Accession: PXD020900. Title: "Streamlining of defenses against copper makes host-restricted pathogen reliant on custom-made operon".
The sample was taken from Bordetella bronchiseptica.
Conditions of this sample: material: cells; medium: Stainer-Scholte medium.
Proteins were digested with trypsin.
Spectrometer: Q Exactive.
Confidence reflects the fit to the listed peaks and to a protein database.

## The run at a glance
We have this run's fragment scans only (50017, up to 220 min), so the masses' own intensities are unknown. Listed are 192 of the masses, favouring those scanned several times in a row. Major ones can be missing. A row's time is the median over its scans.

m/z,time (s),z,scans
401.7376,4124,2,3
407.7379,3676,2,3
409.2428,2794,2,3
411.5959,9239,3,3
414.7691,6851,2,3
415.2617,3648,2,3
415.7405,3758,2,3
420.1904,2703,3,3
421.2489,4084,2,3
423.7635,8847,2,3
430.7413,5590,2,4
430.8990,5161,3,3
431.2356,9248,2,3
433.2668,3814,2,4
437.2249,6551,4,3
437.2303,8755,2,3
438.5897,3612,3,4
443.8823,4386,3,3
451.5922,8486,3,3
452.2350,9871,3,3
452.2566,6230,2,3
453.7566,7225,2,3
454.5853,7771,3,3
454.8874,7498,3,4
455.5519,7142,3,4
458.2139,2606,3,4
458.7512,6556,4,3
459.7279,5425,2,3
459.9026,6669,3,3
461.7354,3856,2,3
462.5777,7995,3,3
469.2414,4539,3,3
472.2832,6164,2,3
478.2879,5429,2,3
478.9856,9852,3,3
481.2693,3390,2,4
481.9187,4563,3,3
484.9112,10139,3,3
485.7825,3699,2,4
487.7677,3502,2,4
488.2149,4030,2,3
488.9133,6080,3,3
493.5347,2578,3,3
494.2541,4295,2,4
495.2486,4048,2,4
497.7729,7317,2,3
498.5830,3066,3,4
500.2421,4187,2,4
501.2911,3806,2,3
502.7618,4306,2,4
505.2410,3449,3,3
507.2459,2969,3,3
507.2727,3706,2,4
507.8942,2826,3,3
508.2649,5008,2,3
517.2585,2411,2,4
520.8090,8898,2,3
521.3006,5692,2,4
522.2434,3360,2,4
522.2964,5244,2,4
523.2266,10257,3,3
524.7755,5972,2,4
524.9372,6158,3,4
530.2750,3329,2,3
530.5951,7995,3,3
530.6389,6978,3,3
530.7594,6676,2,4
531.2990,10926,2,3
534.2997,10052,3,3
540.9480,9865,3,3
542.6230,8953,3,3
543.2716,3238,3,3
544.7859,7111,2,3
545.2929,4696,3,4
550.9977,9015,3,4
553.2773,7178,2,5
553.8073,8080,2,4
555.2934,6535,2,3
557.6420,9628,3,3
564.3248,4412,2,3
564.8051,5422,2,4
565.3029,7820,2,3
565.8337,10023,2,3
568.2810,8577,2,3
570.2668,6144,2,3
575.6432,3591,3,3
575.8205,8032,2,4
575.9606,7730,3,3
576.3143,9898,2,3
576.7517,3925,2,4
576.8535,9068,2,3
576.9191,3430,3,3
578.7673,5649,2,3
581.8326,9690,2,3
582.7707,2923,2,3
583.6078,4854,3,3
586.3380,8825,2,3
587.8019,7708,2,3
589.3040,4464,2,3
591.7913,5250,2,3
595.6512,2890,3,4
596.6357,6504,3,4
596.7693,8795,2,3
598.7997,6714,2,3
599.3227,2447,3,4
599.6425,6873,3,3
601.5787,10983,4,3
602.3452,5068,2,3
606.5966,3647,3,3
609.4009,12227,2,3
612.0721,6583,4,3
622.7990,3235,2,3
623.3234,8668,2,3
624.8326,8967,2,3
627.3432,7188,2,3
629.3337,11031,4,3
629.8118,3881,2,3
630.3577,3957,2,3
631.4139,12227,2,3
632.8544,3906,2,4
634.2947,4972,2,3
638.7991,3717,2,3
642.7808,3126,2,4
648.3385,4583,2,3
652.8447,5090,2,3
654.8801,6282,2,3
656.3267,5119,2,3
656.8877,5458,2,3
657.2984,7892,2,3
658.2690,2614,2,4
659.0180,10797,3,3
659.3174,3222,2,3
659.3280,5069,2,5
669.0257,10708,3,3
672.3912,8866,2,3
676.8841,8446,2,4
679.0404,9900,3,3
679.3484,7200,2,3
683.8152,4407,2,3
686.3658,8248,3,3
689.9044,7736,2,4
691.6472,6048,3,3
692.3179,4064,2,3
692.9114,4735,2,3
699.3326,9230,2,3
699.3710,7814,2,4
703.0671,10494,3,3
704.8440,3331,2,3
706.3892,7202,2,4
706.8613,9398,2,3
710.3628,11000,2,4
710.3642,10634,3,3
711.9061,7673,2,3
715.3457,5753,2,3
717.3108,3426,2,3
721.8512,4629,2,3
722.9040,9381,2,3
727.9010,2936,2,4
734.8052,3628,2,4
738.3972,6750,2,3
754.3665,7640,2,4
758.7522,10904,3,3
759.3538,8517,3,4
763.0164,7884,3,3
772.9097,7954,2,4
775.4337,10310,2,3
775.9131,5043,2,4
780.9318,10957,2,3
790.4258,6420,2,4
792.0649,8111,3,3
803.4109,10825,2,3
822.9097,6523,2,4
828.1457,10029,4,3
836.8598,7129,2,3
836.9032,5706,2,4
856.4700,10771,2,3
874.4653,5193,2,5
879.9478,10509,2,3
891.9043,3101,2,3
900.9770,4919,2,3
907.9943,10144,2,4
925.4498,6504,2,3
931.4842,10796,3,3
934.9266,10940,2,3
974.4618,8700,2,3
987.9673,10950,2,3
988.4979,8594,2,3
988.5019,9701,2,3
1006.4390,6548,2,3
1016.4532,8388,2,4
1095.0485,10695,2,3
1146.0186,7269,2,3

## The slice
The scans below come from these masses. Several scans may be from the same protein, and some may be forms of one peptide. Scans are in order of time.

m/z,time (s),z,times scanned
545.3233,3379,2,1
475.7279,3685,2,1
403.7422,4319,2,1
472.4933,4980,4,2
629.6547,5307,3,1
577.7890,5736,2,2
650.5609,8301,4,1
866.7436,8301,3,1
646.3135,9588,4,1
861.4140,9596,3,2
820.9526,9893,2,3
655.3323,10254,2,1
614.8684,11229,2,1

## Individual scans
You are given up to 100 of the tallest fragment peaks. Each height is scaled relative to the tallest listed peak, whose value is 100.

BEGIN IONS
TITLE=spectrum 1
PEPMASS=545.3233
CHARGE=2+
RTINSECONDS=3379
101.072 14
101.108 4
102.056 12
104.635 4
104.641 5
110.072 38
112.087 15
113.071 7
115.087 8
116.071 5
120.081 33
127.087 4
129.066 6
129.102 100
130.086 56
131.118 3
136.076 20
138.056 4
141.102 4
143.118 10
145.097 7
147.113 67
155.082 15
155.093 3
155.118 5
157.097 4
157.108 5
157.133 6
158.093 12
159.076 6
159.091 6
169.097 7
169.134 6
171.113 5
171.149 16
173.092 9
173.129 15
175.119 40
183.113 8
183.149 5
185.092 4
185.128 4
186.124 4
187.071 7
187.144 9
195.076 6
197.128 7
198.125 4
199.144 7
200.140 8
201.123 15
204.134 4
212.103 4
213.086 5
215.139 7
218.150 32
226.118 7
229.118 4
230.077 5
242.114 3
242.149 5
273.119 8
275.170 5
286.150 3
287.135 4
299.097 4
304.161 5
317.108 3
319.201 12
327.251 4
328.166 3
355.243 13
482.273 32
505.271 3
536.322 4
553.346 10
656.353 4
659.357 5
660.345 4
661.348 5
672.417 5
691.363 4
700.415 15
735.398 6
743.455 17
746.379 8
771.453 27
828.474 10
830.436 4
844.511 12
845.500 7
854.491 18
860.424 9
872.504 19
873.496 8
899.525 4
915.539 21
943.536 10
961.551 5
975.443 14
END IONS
Candidates: {"VVRPTFATAK": 0.99}
From: ABC transporter, solute-binding protein (L490_2762, A0ABR4RJH4)
Matched peaks: 129.102 is y1-H2O; 147.113 is y1; 130.086 is y1-NH3; 120.081 is F immonium; 218.150 is y2; 771.453 is b7; 915.539 is a9; 872.504 is b8; 854.491 is b8-H2O; 743.455 is a7; 171.149 is a2; 700.415 is b6; 112.087 is R-NH3 immonium; 201.123 is y2-NH3; 355.243 is b3; 319.201 is y3; 553.346 is b5; 943.536 is b9; 873.496 is y8-H2O; 200.140 is y2-H2O; 199.144 is b2; 735.398 is y7; 672.417 is a6; 101.108 is K immonium; 327.251 is a3; 536.322 is parent-H2O^2

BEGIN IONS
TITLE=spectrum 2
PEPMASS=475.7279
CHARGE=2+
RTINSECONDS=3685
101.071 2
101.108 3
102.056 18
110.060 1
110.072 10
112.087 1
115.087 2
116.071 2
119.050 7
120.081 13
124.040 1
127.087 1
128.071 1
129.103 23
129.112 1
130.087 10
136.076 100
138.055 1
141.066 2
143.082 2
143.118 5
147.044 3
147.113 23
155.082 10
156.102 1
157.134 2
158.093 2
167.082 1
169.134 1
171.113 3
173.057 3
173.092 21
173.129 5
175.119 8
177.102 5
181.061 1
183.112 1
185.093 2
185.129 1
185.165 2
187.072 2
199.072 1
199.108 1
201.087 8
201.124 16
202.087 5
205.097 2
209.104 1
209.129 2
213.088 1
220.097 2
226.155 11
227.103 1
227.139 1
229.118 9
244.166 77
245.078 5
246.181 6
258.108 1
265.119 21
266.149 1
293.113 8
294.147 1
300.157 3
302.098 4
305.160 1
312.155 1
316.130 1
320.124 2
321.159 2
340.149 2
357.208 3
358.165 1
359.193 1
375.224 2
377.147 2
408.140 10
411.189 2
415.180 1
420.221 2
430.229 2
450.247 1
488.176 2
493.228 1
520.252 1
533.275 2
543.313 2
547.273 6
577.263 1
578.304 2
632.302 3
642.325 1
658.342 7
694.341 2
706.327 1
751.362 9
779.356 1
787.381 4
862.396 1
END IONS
Candidates: {"YEDLADPK": 0.99}
From: ABC transporter, solute-binding protein (L490_2762, A0ABR4RJH4)
Matched peaks: 136.076 is Y immonium; 244.166 is y2; 147.113 is y1; 129.103 is y1-H2O; 265.119 is a2; 102.056 is E immonium; 201.124 is int(DL-CO); 226.155 is y2-H2O; 408.140 is b3; 130.087 is y1-NH3; 229.118 is int(DL); 293.113 is b2; 658.342 is y6; 245.078 is int(ED); 787.381 is y7; 300.157 is int(DLA); 101.108 is K immonium; 543.313 is y5; 430.229 is y4; 321.159 is y6-NH3^2; 187.072 is int(AD); 157.134 is int(LA-CO); 185.093 is int(DP-CO); 415.180 is int(DLAD); 227.139 is y2-NH3; 359.193 is y3; 185.129 is int(LA); 213.088 is int(DP)

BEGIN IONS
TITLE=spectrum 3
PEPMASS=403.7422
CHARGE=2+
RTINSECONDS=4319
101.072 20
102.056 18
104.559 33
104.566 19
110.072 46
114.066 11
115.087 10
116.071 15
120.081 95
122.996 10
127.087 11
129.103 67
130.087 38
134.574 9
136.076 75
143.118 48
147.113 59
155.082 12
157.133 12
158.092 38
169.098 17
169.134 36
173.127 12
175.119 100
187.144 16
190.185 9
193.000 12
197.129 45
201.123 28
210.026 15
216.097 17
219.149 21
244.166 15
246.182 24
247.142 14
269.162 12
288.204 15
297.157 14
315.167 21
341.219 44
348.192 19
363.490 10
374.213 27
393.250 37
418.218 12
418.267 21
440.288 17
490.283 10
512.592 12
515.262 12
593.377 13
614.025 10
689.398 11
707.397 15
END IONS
Candidates: {"VNTVFVK": 0.99}
From: ABC transporter, solute-binding protein (L490_2762, A0ABR4RJH4)
Matched peaks: 120.081 is F immonium; 129.103 is y1-H2O; 147.113 is y1; 130.087 is y1-NH3; 393.250 is y3; 246.182 is y2; 315.167 is b3; 348.192 is int(TVF); 297.157 is b3-H2O; 689.398 is y6-H2O

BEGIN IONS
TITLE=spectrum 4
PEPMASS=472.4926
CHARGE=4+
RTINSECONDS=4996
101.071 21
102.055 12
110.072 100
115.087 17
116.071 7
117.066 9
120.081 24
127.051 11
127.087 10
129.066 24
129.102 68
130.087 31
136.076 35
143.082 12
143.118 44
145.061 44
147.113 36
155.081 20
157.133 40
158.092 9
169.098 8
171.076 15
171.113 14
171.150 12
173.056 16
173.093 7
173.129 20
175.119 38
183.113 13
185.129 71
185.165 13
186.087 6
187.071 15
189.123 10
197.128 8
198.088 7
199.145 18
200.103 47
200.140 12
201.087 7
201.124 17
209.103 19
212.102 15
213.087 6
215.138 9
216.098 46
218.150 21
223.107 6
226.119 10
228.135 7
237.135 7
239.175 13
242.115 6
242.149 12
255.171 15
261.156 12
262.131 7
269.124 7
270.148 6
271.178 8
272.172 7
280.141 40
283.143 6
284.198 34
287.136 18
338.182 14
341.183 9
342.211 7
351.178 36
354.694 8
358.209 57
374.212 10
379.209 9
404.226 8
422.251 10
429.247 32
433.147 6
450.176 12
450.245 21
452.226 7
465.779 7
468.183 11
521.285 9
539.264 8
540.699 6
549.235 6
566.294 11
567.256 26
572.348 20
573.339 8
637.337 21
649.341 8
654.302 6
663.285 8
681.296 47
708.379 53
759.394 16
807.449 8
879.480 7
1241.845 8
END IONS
Candidates: {"DGGTHVNISGAAVAAHAPNK": 0.99}
From: ABC transporter, solute-binding protein (L490_2762, A0ABR4RJH4)
Matched peaks: 110.072 is H immonium; 129.102 is y1-H2O; 358.209 is y3; 708.379 is y7; 681.296 is b7; 200.103 is int(GAA); 216.098 is int(GGT); 145.061 is a2; 280.141 is int(AAH); 147.113 is y1; 351.178 is int(HVN); 429.247 is y4; 130.087 is y1-NH3; 567.256 is b6; 637.337 is y6; 287.136 is int(SGAA); 173.056 is b2; 338.182 is int(THV); 242.149 is int(AAV); 261.156 is y2; 450.176 is b5-H2O; 468.183 is b5; 341.183 is y3-NH3; 379.209 is int(VAAH); 354.694 is y7^2; 663.285 is b7-H2O; 807.449 is y8; 404.226 is y8^2; 198.088 is int(GGT-H2O); 452.226 is int(THVN); 283.143 is int(APN)

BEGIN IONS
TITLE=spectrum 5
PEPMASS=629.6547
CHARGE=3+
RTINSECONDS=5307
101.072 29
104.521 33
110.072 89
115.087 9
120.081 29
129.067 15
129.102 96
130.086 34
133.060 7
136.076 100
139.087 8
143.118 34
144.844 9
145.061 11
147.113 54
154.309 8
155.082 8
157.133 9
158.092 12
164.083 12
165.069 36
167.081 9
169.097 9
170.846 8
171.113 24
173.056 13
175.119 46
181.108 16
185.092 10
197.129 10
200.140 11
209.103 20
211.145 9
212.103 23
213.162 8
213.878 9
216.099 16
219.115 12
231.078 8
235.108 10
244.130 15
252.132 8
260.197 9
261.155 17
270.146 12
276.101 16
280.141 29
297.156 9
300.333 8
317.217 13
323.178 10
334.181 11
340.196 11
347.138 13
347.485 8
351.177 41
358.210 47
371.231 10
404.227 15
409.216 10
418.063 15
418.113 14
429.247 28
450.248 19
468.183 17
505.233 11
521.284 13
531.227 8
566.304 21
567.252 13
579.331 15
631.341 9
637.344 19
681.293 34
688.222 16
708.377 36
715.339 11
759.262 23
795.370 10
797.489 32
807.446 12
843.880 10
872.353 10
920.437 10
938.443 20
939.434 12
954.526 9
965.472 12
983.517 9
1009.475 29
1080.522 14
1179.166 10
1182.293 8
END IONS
Same neutral mass as scan 4, in a different charge state, but 5 min later. The peaks in common include scan 4's y1, y2, y3, y4, y6, y7, y8 and y8^2.
Candidates: {"DGGTHVNISGAAVAAHAPNK": 0.99}
From: ABC transporter, solute-binding protein (L490_2762, A0ABR4RJH4)
Matched peaks: 129.102 is y1-H2O; 110.072 is H immonium; 147.113 is y1; 358.210 is y3; 351.177 is int(HVN); 708.377 is y7; 681.293 is b7; 130.086 is y1-NH3; 1009.475 is b11; 280.141 is int(AAH); 429.247 is y4; 566.304 is y5; 938.443 is b10; 637.344 is y6; 261.155 is y2; 468.183 is b5; 216.099 is int(GGT); 404.227 is y8^2; 244.130 is y2-NH3; 1080.522 is b12; 567.252 is b6; 173.056 is b2; 807.446 is y8; 340.196 is y3-H2O; 505.233 is b11^2; 145.061 is a2; 920.437 is b10-H2O

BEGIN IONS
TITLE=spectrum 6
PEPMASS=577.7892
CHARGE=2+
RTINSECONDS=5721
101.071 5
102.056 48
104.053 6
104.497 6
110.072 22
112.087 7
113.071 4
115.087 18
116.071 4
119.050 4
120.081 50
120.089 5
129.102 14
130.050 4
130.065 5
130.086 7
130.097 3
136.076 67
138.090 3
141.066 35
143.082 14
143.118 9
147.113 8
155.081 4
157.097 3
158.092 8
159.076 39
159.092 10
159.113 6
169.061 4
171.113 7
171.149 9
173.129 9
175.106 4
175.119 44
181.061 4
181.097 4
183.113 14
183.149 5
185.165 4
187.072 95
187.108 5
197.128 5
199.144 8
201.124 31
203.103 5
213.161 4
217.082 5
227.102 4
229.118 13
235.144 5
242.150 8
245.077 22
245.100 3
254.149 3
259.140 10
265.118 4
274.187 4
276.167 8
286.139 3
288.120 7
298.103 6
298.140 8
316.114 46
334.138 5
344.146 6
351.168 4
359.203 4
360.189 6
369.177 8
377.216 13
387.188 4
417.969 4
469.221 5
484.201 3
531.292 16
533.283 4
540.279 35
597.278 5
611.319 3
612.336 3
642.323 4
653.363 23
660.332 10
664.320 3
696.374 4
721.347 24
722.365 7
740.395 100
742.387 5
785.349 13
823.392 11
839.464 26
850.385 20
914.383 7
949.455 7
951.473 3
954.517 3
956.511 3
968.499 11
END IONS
Candidates: {"ADEVSLYTTR": 0.99}
From: ABC transporter, solute-binding protein (L490_2762, A0ABR4RJH4)
Matched peaks: 740.395 is y6; 187.072 is b2; 136.076 is Y immonium; 102.056 is E immonium; 316.114 is b3; 175.119 is y1; 159.076 is a2; 540.279 is y4; 201.124 is int(SL); 839.464 is y7; 653.363 is y5; 245.077 is int(DE); 183.113 is int(SL-H2O); 229.118 is int(EV); 377.216 is y3; 968.499 is y8; 259.140 is y2-NH3; 173.129 is int(SL-CO); 158.092 is y1-NH3; 276.167 is y2; 288.120 is a3; 112.087 is R-NH3 immonium; 344.146 is int(DEV); 360.189 is y3-NH3; 298.103 is b3-H2O; 159.113 is int(VS-CO); 217.082 is int(DE-CO); 203.103 is int(TT); 187.108 is int(VS); 359.203 is y3-H2O; 169.061 is b2-H2O; 265.118 is int(YT); 484.201 is b5-H2O; 951.473 is y8-NH3

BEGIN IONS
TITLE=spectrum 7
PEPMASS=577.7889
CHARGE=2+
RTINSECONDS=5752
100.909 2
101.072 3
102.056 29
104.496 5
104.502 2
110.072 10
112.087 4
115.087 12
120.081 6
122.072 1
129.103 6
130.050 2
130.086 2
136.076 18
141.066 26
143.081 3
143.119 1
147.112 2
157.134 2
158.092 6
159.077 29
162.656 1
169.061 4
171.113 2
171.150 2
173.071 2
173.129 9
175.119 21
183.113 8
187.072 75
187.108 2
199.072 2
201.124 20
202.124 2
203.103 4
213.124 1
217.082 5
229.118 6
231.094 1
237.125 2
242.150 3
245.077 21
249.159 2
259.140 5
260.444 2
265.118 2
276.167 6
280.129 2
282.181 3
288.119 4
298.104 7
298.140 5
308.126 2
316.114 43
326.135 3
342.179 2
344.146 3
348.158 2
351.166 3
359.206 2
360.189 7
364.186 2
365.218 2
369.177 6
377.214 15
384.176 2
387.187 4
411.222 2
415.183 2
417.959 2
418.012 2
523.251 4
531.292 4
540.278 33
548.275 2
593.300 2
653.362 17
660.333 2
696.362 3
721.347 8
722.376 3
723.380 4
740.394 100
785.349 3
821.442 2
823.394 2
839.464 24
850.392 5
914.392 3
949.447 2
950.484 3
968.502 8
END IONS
The same precursor as scan 6. The peaks in common include that scan's y1, y2, y3, y4, y5, y6, y7 and y8.
Candidates: {"ADEVSLYTTR": 0.99}
From: ABC transporter, solute-binding protein (L490_2762, A0ABR4RJH4)
Matched peaks: 740.394 is y6; 187.072 is b2; 316.114 is b3; 540.278 is y4; 102.056 is E immonium; 159.077 is a2; 839.464 is y7; 175.119 is y1; 245.077 is int(DE); 201.124 is int(SL); 136.076 is Y immonium; 653.362 is y5; 377.214 is y3; 173.129 is int(SL-CO); 968.502 is y8; 183.113 is int(SL-H2O); 360.189 is y3-NH3; 298.104 is b3-H2O; 229.118 is int(EV); 158.092 is y1-NH3; 276.167 is y2; 259.140 is y2-NH3; 217.082 is int(DE-CO); 112.087 is R-NH3 immonium; 203.103 is int(TT); 169.061 is b2-H2O; 387.187 is a4; 523.251 is y4-NH3; 288.119 is a3; 326.135 is int(DEV-H2O); 344.146 is int(DEV); 265.118 is int(YT); 187.108 is int(VS); 237.125 is int(YT-CO); 359.206 is y3-H2O; 415.183 is b4; 364.186 is int(SLY)

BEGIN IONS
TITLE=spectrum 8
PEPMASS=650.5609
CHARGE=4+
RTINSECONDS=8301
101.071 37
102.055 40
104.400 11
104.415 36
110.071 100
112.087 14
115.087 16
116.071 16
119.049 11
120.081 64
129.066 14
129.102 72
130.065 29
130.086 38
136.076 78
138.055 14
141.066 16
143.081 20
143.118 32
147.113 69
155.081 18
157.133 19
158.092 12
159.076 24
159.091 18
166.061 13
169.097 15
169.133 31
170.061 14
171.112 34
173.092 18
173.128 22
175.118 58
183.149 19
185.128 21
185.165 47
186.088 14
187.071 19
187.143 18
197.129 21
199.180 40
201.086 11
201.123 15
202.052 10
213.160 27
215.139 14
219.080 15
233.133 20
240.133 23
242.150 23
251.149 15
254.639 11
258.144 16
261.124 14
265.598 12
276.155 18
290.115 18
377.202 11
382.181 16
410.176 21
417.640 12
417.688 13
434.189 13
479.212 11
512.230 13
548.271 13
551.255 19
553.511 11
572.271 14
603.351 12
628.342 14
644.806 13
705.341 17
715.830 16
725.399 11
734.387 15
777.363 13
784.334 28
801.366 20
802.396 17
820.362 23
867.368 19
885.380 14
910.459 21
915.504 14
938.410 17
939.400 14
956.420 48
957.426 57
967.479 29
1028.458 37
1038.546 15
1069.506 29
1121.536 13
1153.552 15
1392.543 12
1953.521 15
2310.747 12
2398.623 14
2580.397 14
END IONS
Candidates: {"SGQHPYNTALVAAM[Oxidation]IAHDGAEATEK at M+1": 0.99}
From: ABC transporter, solute-binding protein (L490_2762, A0ABR4RJH4)
Matched peaks: 110.071 is H immonium; 136.076 is Y immonium; 129.102 is y1-H2O; 147.113 is y1; 957.426 is y9; 956.420 is b9; 102.055 is E immonium; 130.086 is y1-NH3; 1028.458 is y10; 101.071 is Q immonium; 1069.506 is b10; 784.334 is b7; 242.150 is int(VAA); 820.362 is y8; 410.176 is b4; 867.368 is b8-H2O; 276.155 is y2; 290.115 is int(AAM[Oxidation]); 705.341 is y7; 938.410 is b9-H2O; 382.181 is a4; 715.830 is y14^2; 258.144 is y2-H2O; 885.380 is b8; 939.400 is b9-NH3; 548.271 is y16^3; 434.189 is b8-H2O^2; 777.363 is b15-NH3^2; 377.202 is y3; 479.212 is y9^2

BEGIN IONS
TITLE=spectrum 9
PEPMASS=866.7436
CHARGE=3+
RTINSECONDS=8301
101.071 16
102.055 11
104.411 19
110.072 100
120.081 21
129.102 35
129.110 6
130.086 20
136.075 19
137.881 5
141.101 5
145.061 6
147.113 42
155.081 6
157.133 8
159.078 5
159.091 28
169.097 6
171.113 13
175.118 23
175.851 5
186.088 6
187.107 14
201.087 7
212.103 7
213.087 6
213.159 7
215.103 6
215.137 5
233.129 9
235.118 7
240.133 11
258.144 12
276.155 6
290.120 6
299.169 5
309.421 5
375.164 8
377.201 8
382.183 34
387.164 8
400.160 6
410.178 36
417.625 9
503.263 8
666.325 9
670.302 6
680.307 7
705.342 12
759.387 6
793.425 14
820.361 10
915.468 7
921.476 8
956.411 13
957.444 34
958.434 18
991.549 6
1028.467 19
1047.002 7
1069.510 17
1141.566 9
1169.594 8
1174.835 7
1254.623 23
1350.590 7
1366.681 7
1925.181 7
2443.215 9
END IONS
Candidates: {"SGQHPYNTALVAAM[Oxidation]IAHDGAEATEK": 0.99}
From: ABC transporter, solute-binding protein (L490_2762, A0ABR4RJH4)
Matched peaks: 110.072 is H immonium; 147.113 is y1; 410.178 is b4; 129.102 is y1-H2O; 957.444 is y9; 382.183 is a4; 130.086 is y1-NH3; 136.075 is Y immonium; 1028.467 is y10; 1069.510 is b10; 101.071 is Q immonium; 956.411 is b9; 171.113 is int(VA); 258.144 is y2-H2O; 705.342 is y7; 102.055 is E immonium; 820.361 is y8; 1141.566 is y11; 377.201 is y3; 375.164 is int(PYN); 201.087 is int(AE); 680.307 is y13^2; 235.118 is int(HP); 213.159 is int(LV); 276.155 is y2; 290.120 is int(AAM[Oxidation]); 145.061 is b2; 670.302 is b6; 186.088 is int(GQ)

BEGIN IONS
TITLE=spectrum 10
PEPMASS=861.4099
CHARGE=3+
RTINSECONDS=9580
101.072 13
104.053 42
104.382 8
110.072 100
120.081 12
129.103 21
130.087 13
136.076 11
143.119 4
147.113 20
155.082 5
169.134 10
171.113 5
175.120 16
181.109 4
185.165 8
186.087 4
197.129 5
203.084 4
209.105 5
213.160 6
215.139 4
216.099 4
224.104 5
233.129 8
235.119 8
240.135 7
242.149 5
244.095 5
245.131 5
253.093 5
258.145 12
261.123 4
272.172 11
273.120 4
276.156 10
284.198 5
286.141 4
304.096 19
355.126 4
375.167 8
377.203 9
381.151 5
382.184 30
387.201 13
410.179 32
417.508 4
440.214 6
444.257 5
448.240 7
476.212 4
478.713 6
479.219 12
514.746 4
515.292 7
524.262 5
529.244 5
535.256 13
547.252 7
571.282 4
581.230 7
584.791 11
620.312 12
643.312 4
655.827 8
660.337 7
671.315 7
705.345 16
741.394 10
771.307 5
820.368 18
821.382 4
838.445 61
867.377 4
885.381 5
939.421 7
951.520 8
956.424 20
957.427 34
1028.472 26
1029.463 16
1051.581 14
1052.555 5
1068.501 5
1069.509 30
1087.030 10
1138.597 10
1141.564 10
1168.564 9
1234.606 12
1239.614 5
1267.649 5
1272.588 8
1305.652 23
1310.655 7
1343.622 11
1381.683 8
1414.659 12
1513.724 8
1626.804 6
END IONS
Against scan 9, this peptide measures about 16.00 Da lighter. The peaks in common include that scan's y1, y2, y3, y7, y8, y9, y10 and y11.
Candidates: {"SGQHPYNTALVAAMIAHDGAEATEK": 0.90}
From: ABC transporter, solute-binding protein (L490_2762, A0ABR4RJH4)
Matched peaks: 110.072 is H immonium; 104.053 is M immonium; 957.427 is y9; 410.179 is b4; 1069.509 is b10; 382.184 is a4; 1028.472 is y10; 129.103 is y1-H2O; 147.113 is y1; 956.424 is b9; 820.368 is y8; 705.345 is y7; 130.087 is y1-NH3; 535.256 is b10^2; 101.072 is Q immonium; 620.312 is b12^2; 1414.659 is y14; 258.145 is y2-H2O; 479.219 is y9^2; 1343.622 is y13; 584.791 is b11^2; 136.076 is Y immonium; 1141.564 is y11; 276.156 is y2; 1087.030 is y21^2; 377.203 is y3; 1168.564 is b11; 1513.724 is y15; 1272.588 is y12; 185.165 is int(LV-CO); 655.827 is b13^2; 233.129 is int(PY-CO); 235.119 is int(HP); 375.167 is int(PYN); 448.240 is y4; 547.252 is int(PYNTA); 660.337 is int(PYNTAL); 1310.655 is b13; 939.421 is y9-H2O; 478.713 is b9^2; 213.160 is int(LV); 1626.804 is y16; 253.093 is int(HD); 381.151 is int(AHDG); 1239.614 is b12; 242.149 is int(VAA); 284.198 is int(ALV); 171.113 is int(VA); 245.131 is int(MI); 209.105 is int(AH); 244.095 is int(DGA); 885.381 is b8; 203.084 is int(AM); 273.120 is b3; 261.123 is int(PY); 143.119 is int(VA-CO); 476.212 is int(PYNT); 216.099 is int(NT); 571.282 is y11^2; 867.377 is b8-H2O; 181.109 is int(AH-CO); 186.087 is int(GQ)

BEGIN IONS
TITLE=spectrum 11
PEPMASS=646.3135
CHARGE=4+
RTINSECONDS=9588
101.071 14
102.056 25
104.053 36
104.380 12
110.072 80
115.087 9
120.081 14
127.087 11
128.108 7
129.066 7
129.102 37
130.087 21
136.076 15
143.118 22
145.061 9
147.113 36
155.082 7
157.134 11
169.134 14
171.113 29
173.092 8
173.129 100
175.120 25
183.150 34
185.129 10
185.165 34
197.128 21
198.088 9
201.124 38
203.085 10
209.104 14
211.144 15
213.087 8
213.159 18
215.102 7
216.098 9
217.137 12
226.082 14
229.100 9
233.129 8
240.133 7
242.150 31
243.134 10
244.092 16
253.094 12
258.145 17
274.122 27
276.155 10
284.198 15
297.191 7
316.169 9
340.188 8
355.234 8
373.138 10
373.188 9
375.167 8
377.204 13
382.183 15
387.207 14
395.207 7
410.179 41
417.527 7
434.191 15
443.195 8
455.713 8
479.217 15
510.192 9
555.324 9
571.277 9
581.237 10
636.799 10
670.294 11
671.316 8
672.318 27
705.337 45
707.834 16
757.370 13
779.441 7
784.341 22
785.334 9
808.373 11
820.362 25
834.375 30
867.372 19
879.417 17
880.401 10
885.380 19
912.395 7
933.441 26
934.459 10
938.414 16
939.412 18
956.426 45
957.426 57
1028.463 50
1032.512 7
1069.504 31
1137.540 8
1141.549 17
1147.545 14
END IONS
The same neutral mass as scan 10, at another charge and at about the same time. Shared peaks include that scan's y3, y7, y8, y9, y9^2, y10, y11 and y11^2.
Candidates: {"SGQHPYNTALVAAMIAHDGAEATEK": 0.99}
From: ABC transporter, solute-binding protein (L490_2762, A0ABR4RJH4)
Matched peaks: 110.072 is H immonium; 957.426 is y9; 1028.463 is y10; 705.337 is y7; 956.426 is b9; 410.179 is b4; 129.102 is y1-H2O; 147.113 is y1; 104.053 is M immonium; 185.165 is int(LV-CO); 1069.504 is b10; 242.150 is int(VAA); 171.113 is int(VA); 274.122 is int(AAM); 672.318 is y13^2; 102.056 is E immonium; 820.362 is y8; 143.118 is int(VA-CO); 784.341 is b7; 130.087 is y1-NH3; 867.372 is b8-H2O; 885.380 is b8; 213.159 is int(LV); 939.412 is b9-H2O+i; 1141.549 is y11; 258.145 is y2-H2O; 938.414 is b9-H2O; 707.834 is y14^2; 244.092 is int(DGA); 136.076 is Y immonium; 284.198 is int(ALV); 434.191 is b8-H2O^2; 479.217 is y9^2; 382.183 is a4; 101.071 is Q immonium; 209.104 is int(AH); 387.207 is int(AAMI); 377.204 is y3; 757.370 is y15^2; 253.094 is int(HD); 670.294 is b6; 157.134 is int(AL-CO); 185.129 is int(AL); 373.138 is int(DGAE); 203.085 is int(AM); 636.799 is y12^2; 276.155 is y2; 571.277 is y11^2; 373.188 is int(VAAM); 145.061 is b2; 316.169 is int(AMI); 198.088 is int(NT-H2O); 216.098 is int(NT); 173.092 is int(TA); 355.234 is int(ALVA); 443.195 is b8^2; 375.167 is int(PYN); 155.082 is int(TA-H2O); 129.066 is int(GA)

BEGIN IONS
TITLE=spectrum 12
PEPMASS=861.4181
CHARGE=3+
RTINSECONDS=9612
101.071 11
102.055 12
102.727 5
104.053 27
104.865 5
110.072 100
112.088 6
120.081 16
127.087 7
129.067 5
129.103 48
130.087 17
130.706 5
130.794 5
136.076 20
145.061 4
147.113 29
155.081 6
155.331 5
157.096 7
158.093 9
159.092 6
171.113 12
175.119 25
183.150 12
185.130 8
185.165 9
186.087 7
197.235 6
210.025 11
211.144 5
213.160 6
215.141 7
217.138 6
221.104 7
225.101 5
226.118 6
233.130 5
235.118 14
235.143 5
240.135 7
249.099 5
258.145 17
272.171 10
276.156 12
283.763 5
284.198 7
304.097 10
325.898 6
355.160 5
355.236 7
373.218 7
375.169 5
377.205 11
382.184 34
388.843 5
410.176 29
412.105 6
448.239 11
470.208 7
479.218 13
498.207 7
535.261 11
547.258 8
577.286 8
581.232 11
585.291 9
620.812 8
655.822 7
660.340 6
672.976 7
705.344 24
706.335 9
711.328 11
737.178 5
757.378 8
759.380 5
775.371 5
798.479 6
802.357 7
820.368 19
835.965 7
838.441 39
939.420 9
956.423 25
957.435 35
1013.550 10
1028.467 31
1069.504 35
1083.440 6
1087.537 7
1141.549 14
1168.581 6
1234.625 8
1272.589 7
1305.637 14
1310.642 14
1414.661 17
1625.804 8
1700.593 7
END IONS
Same neutral mass as scan 11, in a different charge state and at about the same time. Shared peaks include scan 11's y3, y7, y8, y9, y9^2, y10, y11 and y15^2.
Candidates: {"SGQHPYNTALVAAMIAHDGAEATEK": 0.99}
From: ABC transporter, solute-binding protein (L490_2762, A0ABR4RJH4)
Matched peaks: 110.072 is H immonium; 129.103 is y1-H2O; 1069.504 is b10; 957.435 is y9; 382.184 is a4; 1028.467 is y10; 410.176 is b4; 147.113 is y1; 104.053 is M immonium; 956.423 is b9; 705.344 is y7; 136.076 is Y immonium; 820.368 is y8; 1414.661 is y14; 130.087 is y1-NH3; 258.145 is y2-H2O; 1141.549 is y11; 235.118 is int(HP); 1310.642 is b13; 479.218 is y9^2; 171.113 is int(VA); 102.055 is E immonium; 276.156 is y2; 535.261 is b10^2; 448.239 is y4; 101.071 is Q immonium; 377.205 is y3; 185.165 is int(LV-CO); 158.093 is int(GQ-CO); 939.420 is y9-H2O; 185.130 is int(AL); 577.286 is y5; 1625.804 is b16; 757.378 is y15^2; 284.198 is int(ALV); 1272.589 is y12; 186.087 is int(GQ); 655.822 is b13^2; 802.357 is y8-H2O; 355.236 is int(ALVA); 470.208 is b9-NH3^2; 213.160 is int(LV); 660.340 is int(PYNTAL); 1168.581 is b11; 129.067 is int(GA); 375.169 is int(PYN); 145.061 is b2

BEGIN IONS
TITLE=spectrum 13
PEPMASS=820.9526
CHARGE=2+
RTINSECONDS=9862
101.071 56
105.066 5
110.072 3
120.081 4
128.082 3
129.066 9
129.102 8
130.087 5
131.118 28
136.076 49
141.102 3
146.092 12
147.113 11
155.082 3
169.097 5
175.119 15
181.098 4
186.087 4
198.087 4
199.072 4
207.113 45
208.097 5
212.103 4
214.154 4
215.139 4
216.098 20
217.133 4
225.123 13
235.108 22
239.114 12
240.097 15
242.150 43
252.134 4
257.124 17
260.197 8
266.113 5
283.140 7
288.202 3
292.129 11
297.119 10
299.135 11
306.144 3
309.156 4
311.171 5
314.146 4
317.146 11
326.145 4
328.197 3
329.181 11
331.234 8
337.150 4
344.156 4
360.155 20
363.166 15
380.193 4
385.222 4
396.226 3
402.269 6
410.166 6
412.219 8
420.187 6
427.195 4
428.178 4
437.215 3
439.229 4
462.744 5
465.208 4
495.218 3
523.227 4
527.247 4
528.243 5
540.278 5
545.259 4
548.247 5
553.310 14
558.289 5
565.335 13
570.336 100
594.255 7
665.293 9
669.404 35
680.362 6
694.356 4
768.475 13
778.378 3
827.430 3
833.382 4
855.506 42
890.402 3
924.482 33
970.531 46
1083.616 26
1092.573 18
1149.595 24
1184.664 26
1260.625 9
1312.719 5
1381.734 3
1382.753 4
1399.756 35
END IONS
Candidates: {"IQSQTLDSVVPANLR": 0.99}
From: ABC transporter, solute-binding protein (L490_2762, A0ABR4RJH4)
Matched peaks: 570.336 is y5; 101.071 is Q immonium; 970.531 is y9; 242.150 is b2; 855.506 is y8; 669.404 is y6; 1399.756 is y13; 1083.616 is y10; 1184.664 is y11; 175.119 is y1; 553.310 is y5-NH3; 225.123 is b2-NH3; 768.475 is y7; 299.135 is int(SQT-H2O); 317.146 is int(SQT); 329.181 is b3; 283.140 is int(PAN); 311.171 is b3-H2O; 540.278 is b5-H2O; 1312.719 is y12; 558.289 is b5; 214.154 is a2; 326.145 is int(QSQ-H2O); 344.156 is int(QSQ); 385.222 is y3-NH3; 439.229 is b4-H2O; 1381.734 is y13-H2O; 288.202 is y2; 396.226 is int(PANL)
Another precursor seems to contribute: AYQQGPAPFDYAALK (2+, m/z 820.41): 147.113 is y1; 235.108 is b2; 260.197 is y2; 331.234 is y3; 363.166 is b3; 402.269 is y4; 548.247 is b5; 565.335 is y5; 680.362 is y6; 827.430 is y7; 924.482 is y8; 1092.573 is y10; 1149.595 is y11

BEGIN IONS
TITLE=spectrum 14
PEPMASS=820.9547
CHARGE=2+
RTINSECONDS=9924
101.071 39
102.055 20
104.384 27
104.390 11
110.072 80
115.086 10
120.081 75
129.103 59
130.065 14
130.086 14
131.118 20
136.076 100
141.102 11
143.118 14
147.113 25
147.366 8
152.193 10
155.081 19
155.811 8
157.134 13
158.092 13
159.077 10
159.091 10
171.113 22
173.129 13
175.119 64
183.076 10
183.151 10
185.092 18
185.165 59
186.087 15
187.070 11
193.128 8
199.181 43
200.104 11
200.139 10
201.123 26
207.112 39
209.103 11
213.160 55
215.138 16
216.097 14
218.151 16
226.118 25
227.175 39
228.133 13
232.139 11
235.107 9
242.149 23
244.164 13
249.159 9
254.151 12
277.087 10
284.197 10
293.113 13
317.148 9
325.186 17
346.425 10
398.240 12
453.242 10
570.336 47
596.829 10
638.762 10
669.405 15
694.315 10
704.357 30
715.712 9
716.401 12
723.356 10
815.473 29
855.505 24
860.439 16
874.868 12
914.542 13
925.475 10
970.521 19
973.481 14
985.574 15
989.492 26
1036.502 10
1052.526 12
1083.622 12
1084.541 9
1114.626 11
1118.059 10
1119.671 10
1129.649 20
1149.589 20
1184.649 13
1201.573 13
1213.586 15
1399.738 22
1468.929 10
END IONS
Same precursor as scan 13. Recurring here: that scan's y1, y5, y6, y8, y9, y10, y11 and y13.
Candidates: {"IQSQTLDSVVPANLR": 0.90}
From: ABC transporter, solute-binding protein (L490_2762, A0ABR4RJH4)
Matched peaks: 175.119 is y1; 570.336 is y5; 101.071 is Q immonium; 855.505 is y8; 242.149 is b2; 1399.738 is y13; 970.521 is y9; 669.405 is y6; 158.092 is y1-NH3; 1184.649 is y11; 1083.622 is y10

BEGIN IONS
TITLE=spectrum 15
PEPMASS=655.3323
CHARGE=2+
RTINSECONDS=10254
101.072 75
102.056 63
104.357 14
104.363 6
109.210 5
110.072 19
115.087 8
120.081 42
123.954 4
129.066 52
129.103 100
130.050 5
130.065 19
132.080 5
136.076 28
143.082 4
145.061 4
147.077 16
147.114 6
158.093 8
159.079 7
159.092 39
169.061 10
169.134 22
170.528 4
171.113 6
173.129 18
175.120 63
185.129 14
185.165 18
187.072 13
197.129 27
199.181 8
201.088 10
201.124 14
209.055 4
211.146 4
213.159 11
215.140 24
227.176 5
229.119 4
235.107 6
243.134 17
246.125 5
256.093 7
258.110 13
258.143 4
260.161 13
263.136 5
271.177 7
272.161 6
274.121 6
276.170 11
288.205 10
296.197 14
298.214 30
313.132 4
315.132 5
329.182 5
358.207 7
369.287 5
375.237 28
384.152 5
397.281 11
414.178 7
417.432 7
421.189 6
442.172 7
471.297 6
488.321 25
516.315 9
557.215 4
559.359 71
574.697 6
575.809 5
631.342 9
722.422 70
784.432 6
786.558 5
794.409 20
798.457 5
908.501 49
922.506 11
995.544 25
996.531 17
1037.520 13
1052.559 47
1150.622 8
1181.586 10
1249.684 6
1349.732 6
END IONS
Candidates: {"GAEGSWYALSLR": 0.99}
From: ABC transporter, solute-binding protein (L490_2762, A0ABR4RJH4)
Matched peaks: 101.072 is a2; 559.359 is y5; 722.422 is y6; 102.056 is E immonium; 175.120 is y1; 129.066 is b2; 908.501 is y7; 1052.559 is y9; 159.092 is W immonium; 375.237 is y3; 136.076 is Y immonium; 995.544 is y8; 488.321 is y4; 173.129 is int(LS-CO); 201.124 is int(LS); 185.129 is int(AL); 187.072 is int(EG); 258.110 is b3; 288.205 is y2; 201.088 is int(AE); 169.061 is int(EG-H2O); 158.093 is y1-NH3; 358.207 is y3-NH3; 271.177 is y2-NH3; 159.079 is int(EG-CO); 274.121 is int(SW); 272.161 is int(ALS); 471.297 is y4-NH3; 421.189 is int(WYA); 235.107 is int(YA); 246.125 is int(SW-CO); 384.152 is b5-H2O; 315.132 is b4; 145.061 is int(GS)
Another precursor seems to contribute: IEFKPVVIDKYDEIVR (3+, m/z 655.04): 243.134 is b2; 516.315 is y4; 631.342 is y5; 794.409 is y6; 922.506 is y7; 1150.622 is y9; 1249.684 is y10

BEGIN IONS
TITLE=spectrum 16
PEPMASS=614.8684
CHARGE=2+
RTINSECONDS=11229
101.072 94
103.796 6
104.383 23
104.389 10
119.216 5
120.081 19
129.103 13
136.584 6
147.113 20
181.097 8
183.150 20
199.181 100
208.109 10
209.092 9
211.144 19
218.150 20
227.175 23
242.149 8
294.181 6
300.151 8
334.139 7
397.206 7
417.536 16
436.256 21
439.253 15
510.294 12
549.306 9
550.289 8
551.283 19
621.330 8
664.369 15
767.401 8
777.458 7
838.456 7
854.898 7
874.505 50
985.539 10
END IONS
Candidates: {"LIQPLLDAFAK": 0.99}
From: ABC transporter, solute-binding protein (L490_2762, A0ABR4RJH4)
Matched peaks: 199.181 is a2; 101.072 is Q immonium; 874.505 is y8; 227.175 is b2; 436.256 is y4; 218.150 is y2; 147.113 is y1; 183.150 is int(PL-CO); 120.081 is F immonium; 211.144 is int(PL); 551.283 is y5; 664.369 is y6; 439.253 is int(PLLD); 129.103 is y1-H2O; 510.294 is int(PLLDA); 985.539 is y9-NH3; 242.149 is int(IQ); 334.139 is int(DAF); 777.458 is y7

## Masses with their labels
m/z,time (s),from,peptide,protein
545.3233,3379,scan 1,VVRPTFATAK,"ABC transporter, solute-binding protein (A0ABR4RJH4)"
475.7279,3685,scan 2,YEDLADPK,"ABC transporter, solute-binding protein (A0ABR4RJH4)"
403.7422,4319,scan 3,VNTVFVK,"ABC transporter, solute-binding protein (A0ABR4RJH4)"
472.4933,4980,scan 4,DGGTHVNISGAAVAAHAPNK,"ABC transporter, solute-binding protein (A0ABR4RJH4)"
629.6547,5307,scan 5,DGGTHVNISGAAVAAHAPNK,"ABC transporter, solute-binding protein (A0ABR4RJH4)"
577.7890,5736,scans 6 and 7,ADEVSLYTTR,"ABC transporter, solute-binding protein (A0ABR4RJH4)"
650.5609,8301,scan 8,SGQHPYNTALVAAM[Oxidation]IAHDGAEATEK at M+1,"ABC transporter, solute-binding protein (A0ABR4RJH4)"
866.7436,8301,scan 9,SGQHPYNTALVAAM[Oxidation]IAHDGAEATEK,"ABC transporter, solute-binding protein (A0ABR4RJH4)"
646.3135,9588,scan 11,SGQHPYNTALVAAMIAHDGAEATEK,"ABC transporter, solute-binding protein (A0ABR4RJH4)"
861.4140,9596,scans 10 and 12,SGQHPYNTALVAAMIAHDGAEATEK,"ABC transporter, solute-binding protein (A0ABR4RJH4)"
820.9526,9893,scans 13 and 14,IQSQTLDSVVPANLR,"ABC transporter, solute-binding protein (A0ABR4RJH4)"
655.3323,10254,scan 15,GAEGSWYALSLR,"ABC transporter, solute-binding protein (A0ABR4RJH4)"
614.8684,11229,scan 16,LIQPLLDAFAK,"ABC transporter, solute-binding protein (A0ABR4RJH4)"

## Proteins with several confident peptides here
- Scans 1, 2, 3, 4, 5, 6, 7, 8, 9, 10, 11, 12, 13, 14, 15 and 16: 9 peptides of ABC transporter, solute-binding protein (L490_2762, A0ABR4RJH4). These scans cover residues 31-40, 44-54, 60-66, 105-131, 148-155, 164-188 and 248-277 of its 349 residues.